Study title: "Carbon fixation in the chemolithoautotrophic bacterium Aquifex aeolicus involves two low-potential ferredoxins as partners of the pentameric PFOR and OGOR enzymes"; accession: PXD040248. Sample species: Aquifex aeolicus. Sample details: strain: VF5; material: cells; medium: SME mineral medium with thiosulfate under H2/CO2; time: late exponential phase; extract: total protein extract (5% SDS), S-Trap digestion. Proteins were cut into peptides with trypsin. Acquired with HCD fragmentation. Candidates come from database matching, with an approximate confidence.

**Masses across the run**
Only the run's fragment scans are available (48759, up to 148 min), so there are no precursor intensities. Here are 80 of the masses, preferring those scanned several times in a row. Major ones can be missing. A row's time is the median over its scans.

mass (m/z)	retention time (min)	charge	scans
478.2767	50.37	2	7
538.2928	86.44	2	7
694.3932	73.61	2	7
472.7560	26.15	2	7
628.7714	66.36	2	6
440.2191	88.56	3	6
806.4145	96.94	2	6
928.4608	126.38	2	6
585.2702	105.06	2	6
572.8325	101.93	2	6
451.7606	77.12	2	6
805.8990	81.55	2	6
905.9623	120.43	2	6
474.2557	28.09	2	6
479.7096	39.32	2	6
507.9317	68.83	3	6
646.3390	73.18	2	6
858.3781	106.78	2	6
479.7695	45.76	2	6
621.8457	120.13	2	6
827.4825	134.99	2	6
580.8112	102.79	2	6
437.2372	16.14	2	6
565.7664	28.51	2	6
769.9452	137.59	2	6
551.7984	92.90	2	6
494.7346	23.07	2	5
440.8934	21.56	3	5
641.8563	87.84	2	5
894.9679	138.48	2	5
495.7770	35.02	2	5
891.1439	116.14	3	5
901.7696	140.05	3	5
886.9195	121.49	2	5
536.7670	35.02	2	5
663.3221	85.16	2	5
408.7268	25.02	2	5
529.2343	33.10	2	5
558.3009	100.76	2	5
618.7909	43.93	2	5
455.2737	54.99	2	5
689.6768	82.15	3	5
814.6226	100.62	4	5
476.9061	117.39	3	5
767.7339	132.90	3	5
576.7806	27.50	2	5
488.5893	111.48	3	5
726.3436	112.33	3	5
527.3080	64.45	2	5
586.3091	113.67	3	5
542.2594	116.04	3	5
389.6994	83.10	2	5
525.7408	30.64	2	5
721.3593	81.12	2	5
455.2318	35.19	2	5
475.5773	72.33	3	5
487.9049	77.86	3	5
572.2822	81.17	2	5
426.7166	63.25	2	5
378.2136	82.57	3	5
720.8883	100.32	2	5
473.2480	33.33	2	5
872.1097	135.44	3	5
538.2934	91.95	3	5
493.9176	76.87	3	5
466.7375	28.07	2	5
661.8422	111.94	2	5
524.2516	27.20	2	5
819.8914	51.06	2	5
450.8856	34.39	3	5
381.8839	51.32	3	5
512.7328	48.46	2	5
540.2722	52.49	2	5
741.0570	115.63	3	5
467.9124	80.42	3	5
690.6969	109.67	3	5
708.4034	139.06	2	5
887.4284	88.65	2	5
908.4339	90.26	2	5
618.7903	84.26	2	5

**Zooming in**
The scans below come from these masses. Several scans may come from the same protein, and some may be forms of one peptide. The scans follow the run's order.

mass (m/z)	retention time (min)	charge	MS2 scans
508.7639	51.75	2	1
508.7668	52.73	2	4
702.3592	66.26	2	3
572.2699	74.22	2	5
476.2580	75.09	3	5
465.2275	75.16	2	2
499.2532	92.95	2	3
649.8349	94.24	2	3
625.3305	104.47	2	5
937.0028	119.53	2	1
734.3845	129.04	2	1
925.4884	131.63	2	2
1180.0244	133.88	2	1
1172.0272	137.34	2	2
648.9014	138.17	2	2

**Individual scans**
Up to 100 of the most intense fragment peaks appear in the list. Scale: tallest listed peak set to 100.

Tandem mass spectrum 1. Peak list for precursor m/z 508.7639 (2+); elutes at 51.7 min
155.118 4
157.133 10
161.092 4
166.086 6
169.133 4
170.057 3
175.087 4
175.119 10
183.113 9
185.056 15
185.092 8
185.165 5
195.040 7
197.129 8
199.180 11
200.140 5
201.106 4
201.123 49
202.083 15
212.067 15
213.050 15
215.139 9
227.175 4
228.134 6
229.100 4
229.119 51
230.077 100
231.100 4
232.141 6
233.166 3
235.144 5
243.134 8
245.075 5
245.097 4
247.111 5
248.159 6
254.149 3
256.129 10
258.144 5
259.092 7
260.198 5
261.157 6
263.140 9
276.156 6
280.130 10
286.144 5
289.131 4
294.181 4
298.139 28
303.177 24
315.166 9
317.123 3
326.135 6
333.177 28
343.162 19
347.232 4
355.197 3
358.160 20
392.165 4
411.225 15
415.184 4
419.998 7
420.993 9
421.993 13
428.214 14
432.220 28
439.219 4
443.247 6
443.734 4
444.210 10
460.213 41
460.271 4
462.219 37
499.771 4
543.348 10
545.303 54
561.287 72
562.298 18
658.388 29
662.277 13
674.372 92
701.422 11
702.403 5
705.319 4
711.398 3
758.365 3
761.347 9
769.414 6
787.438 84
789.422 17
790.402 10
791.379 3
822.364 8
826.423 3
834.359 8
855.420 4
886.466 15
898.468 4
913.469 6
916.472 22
Peptide call: DNILVEGEK
Match confidence: probable
Could also be: -
Protein: Glutamyl-tRNA(Gln) amidotransferase subunit A (gatA, O66610)
Peak assignments:
  202.083 a2
  212.067 b2-H2O
  213.050 b2-NH3
  230.077 b2
  258.144 y2-H2O
  276.156 y2
  315.166 a3
  326.135 b3-NH3
  333.177 y3
  343.162 b3
  415.184 VEGE internal
  439.219 b4-NH3
  444.210 y4-H2O
  462.219 y4
  561.287 y5
  674.372 y6

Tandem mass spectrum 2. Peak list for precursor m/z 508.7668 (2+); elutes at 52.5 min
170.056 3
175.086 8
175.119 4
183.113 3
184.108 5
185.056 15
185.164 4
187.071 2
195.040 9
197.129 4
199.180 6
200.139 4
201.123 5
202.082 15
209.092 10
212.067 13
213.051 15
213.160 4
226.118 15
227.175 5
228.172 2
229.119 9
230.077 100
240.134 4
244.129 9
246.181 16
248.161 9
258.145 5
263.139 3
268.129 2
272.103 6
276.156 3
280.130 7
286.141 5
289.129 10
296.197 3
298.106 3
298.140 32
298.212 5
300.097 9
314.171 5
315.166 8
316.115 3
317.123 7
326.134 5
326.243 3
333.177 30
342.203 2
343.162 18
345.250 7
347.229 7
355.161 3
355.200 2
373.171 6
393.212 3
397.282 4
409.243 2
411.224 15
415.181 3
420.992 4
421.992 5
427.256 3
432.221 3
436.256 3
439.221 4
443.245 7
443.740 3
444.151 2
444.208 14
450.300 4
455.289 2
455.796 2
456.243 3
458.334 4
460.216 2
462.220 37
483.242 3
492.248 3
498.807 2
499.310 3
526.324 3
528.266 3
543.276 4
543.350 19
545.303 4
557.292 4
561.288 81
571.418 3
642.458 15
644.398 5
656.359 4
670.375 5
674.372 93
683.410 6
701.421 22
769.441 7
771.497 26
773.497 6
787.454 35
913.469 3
The same precursor as scan 1. Recurring here: scan 1's b2, b3, y2, y3, y4, y5 and y6.
Peptide call: DNILVEGEK
Match confidence: secure
Could also be: -
Protein: Glutamyl-tRNA(Gln) amidotransferase subunit A (gatA, O66610)
Peak assignments:
  185.164 LV-CO internal
  187.071 EG internal
  199.180 IL-CO internal
  201.123 VE-CO internal
  202.082 a2
  212.067 b2-H2O
  213.051 b2-NH3
  213.160 LV internal
  227.175 IL internal
  229.119 VE internal
  230.077 b2
  258.145 y2-H2O
  268.129 VEG-H2O internal
  276.156 y2
  286.141 VEG internal
  315.166 a3
  316.115 EGE internal
  326.134 b3-NH3
  326.243 ILV internal
  333.177 y3
  342.203 LVE internal
  343.162 b3
  415.181 VEGE internal
  439.221 b4-NH3
  444.208 y4-H2O
  455.289 ILVE internal
  456.243 b4
  462.220 y4
  543.276 y5-H2O
  561.288 y5
  656.359 y6-H2O
  674.372 y6
  769.441 y7-H2O
  787.454 y7
Likely co-fragmented peptide: DKEALLVVK/2 at m/z 507.81, with b2 244.129, y2 246.181, y3 345.250, b3 373.171, y4 458.334, b5 557.292, y5 571.418, y6 642.458, b6 670.375, y7 771.497

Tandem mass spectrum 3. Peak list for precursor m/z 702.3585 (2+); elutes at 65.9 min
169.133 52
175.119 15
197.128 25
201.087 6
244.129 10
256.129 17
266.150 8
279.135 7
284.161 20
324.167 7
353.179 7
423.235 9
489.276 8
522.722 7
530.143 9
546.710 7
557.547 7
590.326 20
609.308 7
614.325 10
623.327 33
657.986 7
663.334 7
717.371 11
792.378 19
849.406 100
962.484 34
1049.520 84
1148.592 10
Peptide call: SAPVSLGSDTGGSIR
Match confidence: secure
Could also be: -
Protein: Glutamyl-tRNA(Gln) amidotransferase subunit A (gatA, O66610)
Peak assignments:
  169.133 PV-CO internal
  175.119 y1
  197.128 PV internal
  256.129 b3
  266.150 PVS-H2O internal
  284.161 PVS internal
  353.179 y7(2+)
  489.276 y5
  590.326 y6
  614.325 y13-H2O(2+)
  623.327 y13(2+)
  792.378 y8
  849.406 y9
  962.484 y10
  1049.520 y11
  1148.592 y12

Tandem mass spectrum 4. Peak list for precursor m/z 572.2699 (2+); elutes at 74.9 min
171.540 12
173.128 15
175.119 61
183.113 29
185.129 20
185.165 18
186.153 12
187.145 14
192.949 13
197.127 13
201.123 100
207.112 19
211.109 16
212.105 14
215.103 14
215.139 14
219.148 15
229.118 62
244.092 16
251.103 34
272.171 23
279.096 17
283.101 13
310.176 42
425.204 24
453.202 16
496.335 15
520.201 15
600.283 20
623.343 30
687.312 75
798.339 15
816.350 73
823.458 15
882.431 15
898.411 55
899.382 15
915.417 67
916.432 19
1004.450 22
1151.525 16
Peptide call: EVVESFYDR
Match confidence: secure
Could also be: -
Protein: Glutamyl-tRNA(Gln) amidotransferase subunit A (gatA, O66610)
Peak assignments:
  175.119 y1
  201.123 a2
  211.109 b2-H2O
  229.118 b2
  251.103 YD-CO internal
  279.096 YD internal
  310.176 b3-H2O
  453.202 y3
  600.283 y4
  687.312 y5
  798.339 y6-H2O
  816.350 y6
  898.411 y7-NH3
  915.417 y7

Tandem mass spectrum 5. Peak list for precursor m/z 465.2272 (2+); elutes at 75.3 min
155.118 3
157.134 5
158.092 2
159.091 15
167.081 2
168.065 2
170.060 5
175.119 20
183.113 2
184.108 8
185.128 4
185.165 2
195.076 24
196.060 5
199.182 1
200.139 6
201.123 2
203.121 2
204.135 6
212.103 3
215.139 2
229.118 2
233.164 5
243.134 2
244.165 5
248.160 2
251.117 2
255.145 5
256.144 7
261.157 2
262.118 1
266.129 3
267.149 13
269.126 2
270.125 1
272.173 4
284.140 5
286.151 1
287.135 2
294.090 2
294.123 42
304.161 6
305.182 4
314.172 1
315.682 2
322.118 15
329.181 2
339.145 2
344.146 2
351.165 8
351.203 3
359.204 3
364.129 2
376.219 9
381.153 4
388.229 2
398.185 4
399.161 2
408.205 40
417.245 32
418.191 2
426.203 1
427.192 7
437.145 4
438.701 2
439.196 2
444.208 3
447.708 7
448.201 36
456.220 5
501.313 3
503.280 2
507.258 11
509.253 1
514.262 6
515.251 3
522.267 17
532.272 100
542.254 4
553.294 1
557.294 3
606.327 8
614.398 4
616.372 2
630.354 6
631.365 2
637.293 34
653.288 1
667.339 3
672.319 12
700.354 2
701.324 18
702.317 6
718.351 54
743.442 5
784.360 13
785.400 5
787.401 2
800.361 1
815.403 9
Peptide call: NPWDLER
Match confidence: secure
Could also be: -
Protein: Glutamyl-tRNA(Gln) amidotransferase subunit A (gatA, O66610)
Peak assignments:
  158.092 y1-NH3
  159.091 imm(W)
  175.119 y1
  184.108 a2
  195.076 b2-NH3
  201.123 DL-CO internal
  212.103 b2
  215.139 LE-CO internal
  229.118 DL internal
  243.134 LE internal
  256.144 PW-CO internal
  284.140 PW internal
  286.151 y2-H2O
  287.135 y2-NH3
  304.161 y2
  351.165 y5-NH3(2+)
  381.153 b3-NH3
  398.185 b3
  408.205 y6(2+)
  417.245 y3
  456.220 prec-H2O(2+)
  514.262 y4-H2O
  532.272 y4
  701.324 y5-NH3
  718.351 y5
  815.403 y6
Likely co-fragmented peptide: FFDYSPR/2 at m/z 466.22, with y2 272.173, y3 359.204, y4 522.267, y5 637.293, y6 784.360

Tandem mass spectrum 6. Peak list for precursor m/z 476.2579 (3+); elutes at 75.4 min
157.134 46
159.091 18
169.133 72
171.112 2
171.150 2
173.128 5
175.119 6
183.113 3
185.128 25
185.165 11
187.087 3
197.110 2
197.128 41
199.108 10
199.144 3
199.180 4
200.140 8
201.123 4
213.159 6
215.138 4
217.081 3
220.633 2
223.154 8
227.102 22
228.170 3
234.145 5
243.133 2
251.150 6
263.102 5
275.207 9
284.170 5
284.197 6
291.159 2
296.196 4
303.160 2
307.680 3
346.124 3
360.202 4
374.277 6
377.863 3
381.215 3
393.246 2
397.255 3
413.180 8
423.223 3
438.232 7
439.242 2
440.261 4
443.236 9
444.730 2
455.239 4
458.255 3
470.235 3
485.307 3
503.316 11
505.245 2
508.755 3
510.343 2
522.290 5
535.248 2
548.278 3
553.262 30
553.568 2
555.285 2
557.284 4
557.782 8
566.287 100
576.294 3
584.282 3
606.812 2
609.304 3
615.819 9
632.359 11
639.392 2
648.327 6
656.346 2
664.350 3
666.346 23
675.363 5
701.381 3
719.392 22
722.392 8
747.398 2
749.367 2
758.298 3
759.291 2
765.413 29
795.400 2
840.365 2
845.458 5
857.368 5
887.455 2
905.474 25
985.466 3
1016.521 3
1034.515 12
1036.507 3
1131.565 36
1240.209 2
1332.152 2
Peptide call: VPVPEWSEEVKK
Match confidence: secure
Could also be: -
Protein: Glutamyl-tRNA(Gln) amidotransferase subunit A (gatA, O66610)
Peak assignments:
  159.091 imm(W)
  169.133 a2
  197.128 b2
  199.108 PE-CO internal
  217.081 SE internal
  227.102 PE internal
  228.170 VK internal
  275.207 y2
  296.196 b3
  307.680 y5-H2O(2+)
  346.124 SEE internal
  360.202 y6(2+)
  374.277 y3
  377.863 y9(3+)
  393.246 b4
  413.180 PEW internal
  423.223 PVPE internal
  443.236 y11(3+)
  444.730 y7-NH3(2+)
  485.307 y4-H2O
  503.316 y4
  508.755 y8-H2O(2+)
  522.290 b5
  557.284 y9-H2O(2+)
  557.782 y9-NH3(2+)
  566.287 y9(2+)
  606.812 y10-H2O(2+)
  609.304 PVPEW internal
  615.819 y10(2+)
  632.359 y5
  664.350 y11(2+)
  701.381 y6-H2O
  719.392 y6
  758.298 PEWSEE internal
  795.400 b7
  887.455 y7-H2O
  905.474 y7
  1016.521 y8-H2O
  1034.515 y8
  1131.565 y9

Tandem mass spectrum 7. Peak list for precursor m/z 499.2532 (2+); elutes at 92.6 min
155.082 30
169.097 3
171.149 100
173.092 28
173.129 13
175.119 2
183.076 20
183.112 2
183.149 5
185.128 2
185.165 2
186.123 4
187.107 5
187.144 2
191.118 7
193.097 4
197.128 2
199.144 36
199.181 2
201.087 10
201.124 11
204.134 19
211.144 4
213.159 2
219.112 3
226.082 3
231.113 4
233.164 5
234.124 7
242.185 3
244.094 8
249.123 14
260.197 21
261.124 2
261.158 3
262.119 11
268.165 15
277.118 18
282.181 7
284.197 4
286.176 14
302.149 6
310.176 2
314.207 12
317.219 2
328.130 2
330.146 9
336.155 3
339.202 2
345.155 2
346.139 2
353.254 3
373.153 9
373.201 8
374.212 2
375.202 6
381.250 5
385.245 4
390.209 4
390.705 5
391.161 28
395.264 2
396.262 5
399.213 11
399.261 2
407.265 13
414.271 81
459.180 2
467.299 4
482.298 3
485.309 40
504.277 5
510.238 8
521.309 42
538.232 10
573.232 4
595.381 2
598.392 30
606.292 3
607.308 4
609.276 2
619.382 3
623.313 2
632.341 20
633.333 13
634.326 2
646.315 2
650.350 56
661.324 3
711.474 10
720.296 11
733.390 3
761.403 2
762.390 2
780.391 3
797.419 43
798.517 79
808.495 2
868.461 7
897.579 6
Peptide call: EAFENFIK
Match confidence: secure
Could also be: -
Protein: Glutamyl-tRNA(Gln) amidotransferase subunit A (gatA, O66610)
Peak assignments:
  173.092 a2
  183.076 b2-H2O
  201.087 b2
  242.185 y2-H2O
  260.197 y2
  261.158 y4(2+)
  330.146 b3-H2O
  373.153 FEN-H2O internal
  375.202 NFI internal
  390.209 y6-H2O(2+)
  391.161 FEN internal
  399.213 y6(2+)
  407.265 y3
  504.277 y4-NH3
  521.309 y4
  538.232 FENF internal
  573.232 b5-H2O
  632.341 y5-H2O
  650.350 y5
  720.296 b6-H2O
  780.391 y6-NH3
  797.419 y6
  868.461 y7
Likely co-fragmented peptide: VVSLIAPIGK/2 at m/z 498.83, with b2 199.144, y2 204.134, b3 286.176, y3 317.219, b4 399.261, y4 414.271, y5 485.309, y6 598.392, y7 711.474, y9 897.579

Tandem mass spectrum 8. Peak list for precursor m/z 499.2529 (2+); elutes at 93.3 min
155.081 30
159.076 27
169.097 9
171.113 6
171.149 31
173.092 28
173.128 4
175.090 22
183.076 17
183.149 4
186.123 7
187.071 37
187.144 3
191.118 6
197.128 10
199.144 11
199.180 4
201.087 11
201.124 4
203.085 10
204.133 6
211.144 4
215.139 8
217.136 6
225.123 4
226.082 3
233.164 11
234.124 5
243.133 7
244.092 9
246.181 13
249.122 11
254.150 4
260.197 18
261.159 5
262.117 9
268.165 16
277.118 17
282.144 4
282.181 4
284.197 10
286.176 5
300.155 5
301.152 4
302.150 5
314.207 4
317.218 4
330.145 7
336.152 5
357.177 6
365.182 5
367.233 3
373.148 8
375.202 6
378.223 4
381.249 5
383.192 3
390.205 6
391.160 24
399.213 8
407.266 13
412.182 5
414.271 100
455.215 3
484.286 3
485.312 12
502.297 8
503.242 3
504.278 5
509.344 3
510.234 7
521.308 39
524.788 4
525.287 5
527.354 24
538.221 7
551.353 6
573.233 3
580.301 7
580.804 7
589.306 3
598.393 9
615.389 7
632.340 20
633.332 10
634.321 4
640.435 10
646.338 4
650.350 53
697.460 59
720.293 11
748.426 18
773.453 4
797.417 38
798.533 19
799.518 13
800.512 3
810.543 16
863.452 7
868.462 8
Same precursor as scan 7. Recurring here: that scan's y2, y3, y4, y4(2+), y5, y6, y6(2+) and y7.
Peptide call: EAFENFIK
Match confidence: secure
Could also be: -
Protein: Glutamyl-tRNA(Gln) amidotransferase subunit A (gatA, O66610)
Peak assignments:
  173.092 a2
  183.076 b2-H2O
  201.087 b2
  260.197 y2
  261.159 y4(2+)
  330.145 b3-H2O
  373.148 FEN-H2O internal
  375.202 NFI internal
  390.205 y6-H2O(2+)
  391.160 FEN internal
  399.213 y6(2+)
  407.266 y3
  504.278 y4-NH3
  521.308 y4
  573.233 b5-H2O
  632.340 y5-H2O
  650.350 y5
  720.293 b6-H2O
  797.417 y6
  868.462 y7
Likely co-fragmented peptide: GELGIIPAVK/2 at m/z 498.81, with b2 187.071, y2 246.181, b3 300.155, y3 317.218, b4 357.177, y4 414.271, y5 527.354, y6 640.435, y7 697.460, y8 810.543

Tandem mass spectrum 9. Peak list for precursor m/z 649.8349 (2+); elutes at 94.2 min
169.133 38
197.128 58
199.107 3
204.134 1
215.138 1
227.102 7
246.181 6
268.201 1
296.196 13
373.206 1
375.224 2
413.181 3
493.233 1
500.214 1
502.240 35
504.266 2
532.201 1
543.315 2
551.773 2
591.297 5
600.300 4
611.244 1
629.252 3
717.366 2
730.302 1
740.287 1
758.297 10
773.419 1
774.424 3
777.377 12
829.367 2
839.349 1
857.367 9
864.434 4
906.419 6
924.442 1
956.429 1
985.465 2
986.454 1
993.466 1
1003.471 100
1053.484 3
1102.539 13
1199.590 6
Relative to scan 6, this peptide measures about 128.10 Da lighter. Recurring here: scan 6's b2 and b3. Moved by the same mass: that scan's y3 to 246.181 (y2 here), y4 to 375.224 (y3 here), y5 to 504.266 (y4 here), y6 to 591.297 (y5 here), y7 to 777.377 (y6 here).
Peptide call: VPVPEWSEEVK
Match confidence: secure
Could also be: -
Protein: Glutamyl-tRNA(Gln) amidotransferase subunit A (gatA, O66610)
Peak assignments:
  169.133 a2
  197.128 b2
  199.107 PE-CO internal
  227.102 PE internal
  246.181 y2
  268.201 a3
  296.196 b3
  375.224 y3
  413.181 PEW internal
  493.233 y8-H2O(2+)
  500.214 PEWS internal
  502.240 y8(2+)
  504.266 y4
  532.201 EWSE internal
  551.773 y9(2+)
  591.297 y5
  600.300 y10(2+)
  629.252 PEWSE internal
  758.297 PEWSEE internal
  777.377 y6
  906.419 y7
  924.442 b8
  985.465 y8-H2O
  986.454 y8-NH3
  1003.471 y8
  1053.484 b9
  1102.539 y9
  1199.590 y10

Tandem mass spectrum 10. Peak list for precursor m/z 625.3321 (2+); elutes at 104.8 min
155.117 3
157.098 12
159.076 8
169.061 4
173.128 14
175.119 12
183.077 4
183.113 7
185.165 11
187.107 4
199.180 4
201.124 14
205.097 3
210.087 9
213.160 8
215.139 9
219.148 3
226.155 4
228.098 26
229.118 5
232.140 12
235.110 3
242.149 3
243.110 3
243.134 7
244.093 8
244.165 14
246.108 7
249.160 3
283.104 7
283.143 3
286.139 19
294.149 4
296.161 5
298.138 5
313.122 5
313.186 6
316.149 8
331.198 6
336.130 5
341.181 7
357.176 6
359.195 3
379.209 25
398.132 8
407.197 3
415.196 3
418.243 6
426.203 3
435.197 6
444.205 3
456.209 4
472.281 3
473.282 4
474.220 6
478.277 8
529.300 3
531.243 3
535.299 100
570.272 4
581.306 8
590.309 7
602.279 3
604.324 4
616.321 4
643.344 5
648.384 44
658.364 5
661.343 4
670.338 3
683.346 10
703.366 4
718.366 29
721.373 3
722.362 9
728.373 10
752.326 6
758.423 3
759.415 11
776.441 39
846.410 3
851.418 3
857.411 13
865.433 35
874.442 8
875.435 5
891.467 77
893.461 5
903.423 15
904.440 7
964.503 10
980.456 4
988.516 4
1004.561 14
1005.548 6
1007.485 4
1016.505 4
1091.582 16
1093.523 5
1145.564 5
Peptide call: ASSLDQIGVFGR
Match confidence: secure
Could also be: -
Protein: Glutamyl-tRNA(Gln) amidotransferase subunit A (gatA, O66610)
Peak assignments:
  157.098 GV internal
  159.076 b2
  173.128 SL-CO internal
  175.119 y1
  183.113 SL-H2O internal
  201.124 SL internal
  205.097 FG internal
  228.098 b3-H2O
  229.118 LD internal
  232.140 y2
  242.149 QI internal
  244.093 DQ internal
  246.108 b3
  298.138 SLD-H2O internal
  316.149 SLD internal
  331.198 a4
  341.181 b4-H2O
  357.176 LDQ internal
  359.195 b4
  379.209 y3
  456.209 b5-H2O
  474.220 b5
  478.277 y4
  535.299 y5
  602.279 b6
  616.321 prec-H2O(2+)
  648.384 y6
  759.415 y7-NH3
  776.441 y7
  874.442 y8-NH3
  891.467 y8
  1004.561 y9
  1091.582 y10

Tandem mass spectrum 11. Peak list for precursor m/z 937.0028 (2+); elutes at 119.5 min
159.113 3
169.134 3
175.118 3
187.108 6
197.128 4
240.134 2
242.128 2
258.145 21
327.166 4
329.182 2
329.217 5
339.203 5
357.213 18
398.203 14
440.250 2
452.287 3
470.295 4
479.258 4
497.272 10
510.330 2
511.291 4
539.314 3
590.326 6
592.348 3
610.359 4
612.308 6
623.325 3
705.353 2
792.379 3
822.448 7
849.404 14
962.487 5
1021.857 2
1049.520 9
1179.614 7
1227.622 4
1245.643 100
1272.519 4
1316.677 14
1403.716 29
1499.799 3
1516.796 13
Relative to scan 3, this peptide measures about 469.29 Da heavier. Recurring here: scan 3's y1, y6, y8, y9, y10, y11 and y13(2+).
Peptide call: SVAVLSAPVSLGSDTGGSIR
Match confidence: secure
Could also be: -
Protein: Glutamyl-tRNA(Gln) amidotransferase subunit A (gatA, O66610)
Peak assignments:
  159.113 a2
  169.134 PV-CO internal
  175.118 y1
  187.108 b2
  197.128 PV internal
  240.134 b3-H2O
  258.145 b3
  329.217 a4
  339.203 b4-H2O
  357.213 b4
  452.287 b5-H2O
  470.295 b5
  539.314 b6-H2O
  590.326 y6
  610.359 b7-H2O
  623.325 y13(2+)
  705.353 y7
  792.379 y8
  849.404 y9
  962.487 y10
  1049.520 y11
  1227.622 y13-H2O
  1245.643 y13
  1316.677 y14
  1403.716 y15
  1516.796 y16

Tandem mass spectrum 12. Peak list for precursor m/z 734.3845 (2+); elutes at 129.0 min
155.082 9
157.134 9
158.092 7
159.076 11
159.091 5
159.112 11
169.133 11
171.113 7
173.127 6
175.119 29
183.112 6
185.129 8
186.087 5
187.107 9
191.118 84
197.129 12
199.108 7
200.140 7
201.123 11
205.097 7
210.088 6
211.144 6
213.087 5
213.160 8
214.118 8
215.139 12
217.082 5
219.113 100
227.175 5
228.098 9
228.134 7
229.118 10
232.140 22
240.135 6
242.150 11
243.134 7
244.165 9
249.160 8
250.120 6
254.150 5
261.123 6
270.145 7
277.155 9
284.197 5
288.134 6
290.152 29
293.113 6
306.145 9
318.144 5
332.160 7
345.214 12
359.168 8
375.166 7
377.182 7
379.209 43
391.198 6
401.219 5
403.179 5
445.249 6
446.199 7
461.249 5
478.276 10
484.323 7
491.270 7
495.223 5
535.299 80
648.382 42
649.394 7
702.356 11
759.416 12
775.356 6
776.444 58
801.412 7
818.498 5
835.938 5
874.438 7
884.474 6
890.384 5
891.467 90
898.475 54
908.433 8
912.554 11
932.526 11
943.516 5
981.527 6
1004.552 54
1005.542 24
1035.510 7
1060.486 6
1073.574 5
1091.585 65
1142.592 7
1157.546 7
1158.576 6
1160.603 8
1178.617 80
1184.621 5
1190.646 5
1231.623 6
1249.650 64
Against scan 10, the neutral mass is about 218.10 Da heavier. The peaks in common include scan 10's y3, y4, y5, y6, y7, y8, y9 and y10. Shifted by that mass: that scan's b2 to 377.182 (b4 here).
Peptide call: AFASSLDQIGVFGR
Match confidence: secure
Could also be: -
Protein: Glutamyl-tRNA(Gln) amidotransferase subunit A (gatA, O66610)
Peak assignments:
  158.092 y1-NH3
  159.076 AS internal
  171.113 IG internal
  173.127 SL-CO internal
  175.119 y1
  183.112 SL-H2O internal
  191.118 a2
  201.123 SL internal
  205.097 FG internal
  219.113 b2
  229.118 LD internal
  232.140 y2
  242.150 QI internal
  288.134 FAS-H2O internal
  290.152 b3
  306.145 FAS internal
  359.168 b4-H2O
  377.182 b4
  379.209 y3
  446.199 b5-H2O
  461.249 y4-NH3
  478.276 y4
  535.299 y5
  648.382 y6
  759.416 y7-NH3
  776.444 y7
  874.438 y8-NH3
  891.467 y8
  1004.552 y9
  1073.574 y10-H2O
  1091.585 y10
  1160.603 y11-H2O
  1178.617 y11
  1249.650 y12

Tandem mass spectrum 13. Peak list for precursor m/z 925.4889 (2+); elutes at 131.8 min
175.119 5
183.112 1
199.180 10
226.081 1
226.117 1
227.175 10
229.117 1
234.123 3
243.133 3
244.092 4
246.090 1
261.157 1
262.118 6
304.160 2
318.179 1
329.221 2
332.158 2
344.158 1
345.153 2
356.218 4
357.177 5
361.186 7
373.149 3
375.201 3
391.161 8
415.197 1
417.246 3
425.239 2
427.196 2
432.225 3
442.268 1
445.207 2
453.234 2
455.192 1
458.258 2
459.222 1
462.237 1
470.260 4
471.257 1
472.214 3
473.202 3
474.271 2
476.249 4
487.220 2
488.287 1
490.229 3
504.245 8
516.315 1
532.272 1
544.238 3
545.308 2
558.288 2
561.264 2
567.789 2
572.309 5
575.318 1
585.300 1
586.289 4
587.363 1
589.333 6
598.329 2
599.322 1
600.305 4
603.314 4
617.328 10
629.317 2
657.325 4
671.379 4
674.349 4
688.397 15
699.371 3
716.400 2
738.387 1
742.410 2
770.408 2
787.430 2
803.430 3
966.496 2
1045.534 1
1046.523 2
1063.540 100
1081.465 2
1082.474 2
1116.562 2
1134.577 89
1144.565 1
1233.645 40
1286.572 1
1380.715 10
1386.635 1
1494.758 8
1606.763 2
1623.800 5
Peptide call: ILENFVAPYDATVIER
Match confidence: secure
Could also be: -
Protein: Glutamyl-tRNA(Gln) amidotransferase subunit A (gatA, O66610)
Peak assignments:
  175.119 y1
  199.180 a2
  226.081 EN-H2O internal
  227.175 b2
  234.123 NF-CO internal
  243.133 LE internal
  244.092 EN internal
  262.118 NF internal
  304.160 y2
  318.179 FVA internal
  332.158 APY internal
  356.218 b3
  357.177 LEN internal
  361.186 NFV internal
  373.149 ENF-H2O internal
  391.161 ENF internal
  417.246 y3
  432.225 NFVA internal
  442.268 a4
  453.234 b4-NH3
  470.260 b4
  490.229 ENFV internal
  504.245 LENF internal
  516.315 y4
  532.272 y9(2+)
  567.789 y10(2+)
  589.333 a5
  599.322 b5-H2O
  600.305 b5-NH3
  617.328 b5
  688.397 y6
  699.371 b6-NH3
  716.400 b6
  770.408 b7-NH3
  787.430 b7
  803.430 y7
  966.496 y8
  1045.534 y9-H2O
  1046.523 y9-NH3
  1063.540 y9
  1116.562 y10-H2O
  1134.577 y10
  1144.565 b10-H2O
  1233.645 y11
  1380.715 y12
  1494.758 y13
  1606.763 y14-NH3
  1623.800 y14

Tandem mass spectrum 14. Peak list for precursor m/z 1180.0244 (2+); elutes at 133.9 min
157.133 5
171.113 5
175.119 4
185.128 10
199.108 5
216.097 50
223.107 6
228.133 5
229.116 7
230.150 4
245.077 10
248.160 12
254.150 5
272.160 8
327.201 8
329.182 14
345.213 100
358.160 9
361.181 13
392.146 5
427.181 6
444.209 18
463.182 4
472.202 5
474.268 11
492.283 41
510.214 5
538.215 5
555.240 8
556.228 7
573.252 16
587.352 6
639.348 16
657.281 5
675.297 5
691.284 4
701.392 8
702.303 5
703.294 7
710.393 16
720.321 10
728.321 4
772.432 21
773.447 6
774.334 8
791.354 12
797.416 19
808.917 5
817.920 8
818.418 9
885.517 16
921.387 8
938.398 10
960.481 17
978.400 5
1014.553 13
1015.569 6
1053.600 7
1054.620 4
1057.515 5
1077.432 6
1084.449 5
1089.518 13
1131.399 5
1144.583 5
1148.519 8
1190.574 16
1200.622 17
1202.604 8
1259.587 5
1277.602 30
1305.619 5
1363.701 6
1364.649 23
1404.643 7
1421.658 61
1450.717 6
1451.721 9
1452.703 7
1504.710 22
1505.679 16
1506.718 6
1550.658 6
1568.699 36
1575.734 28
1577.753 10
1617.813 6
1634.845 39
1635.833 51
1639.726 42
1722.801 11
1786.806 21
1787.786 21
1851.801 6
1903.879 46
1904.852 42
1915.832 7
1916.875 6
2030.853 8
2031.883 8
Peptide call: TNLDEFAM(ox)GSSTEYSAFFPTK
Match confidence: secure
Could also be: -
Protein: Glutamyl-tRNA(Gln) amidotransferase subunit A (gatA, O66610)
Peak assignments:
  171.113 PT-CO internal
  199.108 PT internal
  216.097 b2
  228.133 NL internal
  229.116 LD internal
  230.150 y2-H2O
  245.077 DE internal
  248.160 y2
  327.201 y3-H2O
  329.182 b3
  345.213 y3
  358.160 LDE internal
  392.146 DEF internal
  427.181 b4-NH3
  444.209 b4
  463.182 DEFA internal
  472.202 NLDE internal
  474.268 y4-H2O
  492.283 y4
  555.240 b5-H2O
  556.228 b5-NH3
  573.252 b5
  639.348 y5
  702.303 b6-H2O
  703.294 b6-NH3
  710.393 y6
  720.321 b6
  774.334 b7-NH3
  791.354 b7
  797.416 y7
  938.398 b8
  960.481 y8
  978.400 b9-NH3
  1089.518 y9
  1190.574 y10
  1259.587 y11-H2O
  1277.602 y11
  1364.649 y12
  1404.643 y13-NH3
  1421.658 y13
  1550.658 y14-H2O
  1568.699 y14
  1575.734 y15-CH4SO
  1639.726 y15
  1722.801 y16-CH4SO
  1786.806 y16
  1915.832 y17
  2030.853 y18

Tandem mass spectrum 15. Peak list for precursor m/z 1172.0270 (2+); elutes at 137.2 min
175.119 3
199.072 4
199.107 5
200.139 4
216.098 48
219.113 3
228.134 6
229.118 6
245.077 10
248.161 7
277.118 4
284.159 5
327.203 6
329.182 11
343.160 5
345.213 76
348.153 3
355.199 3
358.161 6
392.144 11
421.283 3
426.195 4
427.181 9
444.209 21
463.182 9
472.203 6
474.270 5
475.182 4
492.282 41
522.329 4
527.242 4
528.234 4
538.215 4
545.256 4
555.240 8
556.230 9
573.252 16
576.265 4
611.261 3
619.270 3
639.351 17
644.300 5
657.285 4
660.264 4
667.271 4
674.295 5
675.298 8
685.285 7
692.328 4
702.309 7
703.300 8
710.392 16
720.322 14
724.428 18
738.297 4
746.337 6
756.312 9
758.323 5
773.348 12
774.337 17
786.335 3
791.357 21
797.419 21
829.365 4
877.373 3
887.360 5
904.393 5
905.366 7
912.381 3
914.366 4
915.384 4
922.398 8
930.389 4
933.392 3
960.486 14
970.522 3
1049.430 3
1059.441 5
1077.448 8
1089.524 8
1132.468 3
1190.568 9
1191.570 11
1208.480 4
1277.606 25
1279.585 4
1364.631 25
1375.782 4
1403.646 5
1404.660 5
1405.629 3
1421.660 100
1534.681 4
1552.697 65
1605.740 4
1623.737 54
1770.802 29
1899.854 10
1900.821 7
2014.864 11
Against scan 14, the neutral mass is about 15.99 Da lighter. Recurring here: scan 14's y6, y7, y8, y9, y10, y11, y12 and y13. Moved by the same mass: that scan's b8 to 922.398, y14 to 1552.697, y15 to 1623.737, y16 to 1770.802, y17 to 1899.854.
Peptide call: TNLDEFAMGSSTEYSAFFPTK
Match confidence: secure
Could also be: -
Protein: Glutamyl-tRNA(Gln) amidotransferase subunit A (gatA, O66610)
Peak assignments:
  199.072 b2-NH3
  199.107 PT internal
  200.139 NL-CO internal
  216.098 b2
  219.113 FA internal
  228.134 NL internal
  229.118 LD internal
  245.077 DE internal
  248.161 y2
  277.118 EF internal
  327.203 y3-H2O
  329.182 b3
  343.160 NLD internal
  345.213 y3
  348.153 EFA internal
  358.161 LDE internal
  392.144 DEF internal
  426.195 b4-H2O
  427.181 b4-NH3
  444.209 b4
  463.182 DEFA internal
  472.203 NLDE internal
  474.270 y4-H2O
  492.282 y4
  545.256 a5
  555.240 b5-H2O
  556.230 b5-NH3
  573.252 b5
  639.351 y5
  692.328 a6
  702.309 b6-H2O
  703.300 b6-NH3
  710.392 y6
  720.322 b6
  773.348 b7-H2O
  774.337 b7-NH3
  791.357 b7
  797.419 y7
  904.393 b8-H2O
  905.366 b8-NH3
  922.398 b8
  960.486 y8
  1049.430 b10-NH3
  1089.524 y9
  1190.568 y10
  1191.570 y10 M+1
  1277.606 y11
  1364.631 y12
  1403.646 y13-H2O
  1404.660 y13-H2O M+1
  1421.660 y13
  1534.681 y14-H2O
  1552.697 y14
  1623.737 y15
  1770.802 y16
  1899.854 y17
  2014.864 y18

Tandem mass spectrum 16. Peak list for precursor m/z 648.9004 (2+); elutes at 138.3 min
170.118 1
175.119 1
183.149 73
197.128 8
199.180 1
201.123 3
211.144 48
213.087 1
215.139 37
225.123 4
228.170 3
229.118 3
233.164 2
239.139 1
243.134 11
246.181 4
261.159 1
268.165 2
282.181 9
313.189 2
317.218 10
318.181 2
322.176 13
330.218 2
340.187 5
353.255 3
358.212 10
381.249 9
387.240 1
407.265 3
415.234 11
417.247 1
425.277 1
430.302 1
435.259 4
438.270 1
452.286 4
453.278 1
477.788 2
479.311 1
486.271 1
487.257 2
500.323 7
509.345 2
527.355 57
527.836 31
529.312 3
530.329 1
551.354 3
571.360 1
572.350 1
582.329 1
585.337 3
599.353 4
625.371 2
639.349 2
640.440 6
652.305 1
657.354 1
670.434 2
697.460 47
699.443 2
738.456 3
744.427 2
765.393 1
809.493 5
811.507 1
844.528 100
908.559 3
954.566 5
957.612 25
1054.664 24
Peptide call: ELPLFGIPIAVK
Match confidence: secure
Could also be: -
Protein: Glutamyl-tRNA(Gln) amidotransferase subunit A (gatA, O66610)
Peak assignments:
  183.149 LP-CO internal
  211.144 LP internal
  215.139 a2
  225.123 b2-H2O
  228.170 y2-H2O
  233.164 LF-CO internal
  243.134 b2
  246.181 y2
  261.159 LF internal
  268.165 GIP internal
  282.181 PIA internal
  317.218 y3
  318.181 LFG internal
  322.176 b3-H2O
  340.187 b3
  358.212 PLF internal
  381.249 GIPI internal
  415.234 PLFG internal
  430.302 y4
  435.259 b4-H2O
  479.311 y9(2+)
  527.355 y5
  527.836 y10(2+)
  582.329 b5-H2O
  625.371 PLFGIP internal
  639.349 b6-H2O
  640.440 y6
  657.354 b6
  697.460 y7
  844.528 y8
  957.612 y9
  1054.664 y10

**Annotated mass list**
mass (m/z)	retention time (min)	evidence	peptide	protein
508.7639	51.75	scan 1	DNILVEGEK	gatA
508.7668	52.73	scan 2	DNILVEGEK	gatA
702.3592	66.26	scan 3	SAPVSLGSDTGGSIR	gatA
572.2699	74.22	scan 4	EVVESFYDR	gatA
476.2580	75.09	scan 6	VPVPEWSEEVKK	gatA
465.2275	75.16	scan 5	NPWDLER	gatA
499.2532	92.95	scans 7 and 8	EAFENFIK	gatA
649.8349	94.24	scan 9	VPVPEWSEEVK	gatA
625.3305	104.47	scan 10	ASSLDQIGVFGR	gatA
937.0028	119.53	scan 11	SVAVLSAPVSLGSDTGGSIR	gatA
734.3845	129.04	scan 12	AFASSLDQIGVFGR	gatA
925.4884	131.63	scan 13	ILENFVAPYDATVIER	gatA
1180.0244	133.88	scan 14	TNLDEFAM(ox)GSSTEYSAFFPTK	gatA
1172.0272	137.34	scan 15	TNLDEFAMGSSTEYSAFFPTK	gatA
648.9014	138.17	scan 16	ELPLFGIPIAVK	gatA

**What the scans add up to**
- Scans 1, 2, 3, 4, 5, 6, 7, 8, 9, 10, 11, 12, 13, 14, 15 and 16: 13 peptides of Glutamyl-tRNA(Gln) amidotransferase subunit A (gatA, O66610). These scans cover residues 23-31, 61-81, 88-103, 115-142, 154-173, 198-211, 236-247 and 271-278 of its 478 residues.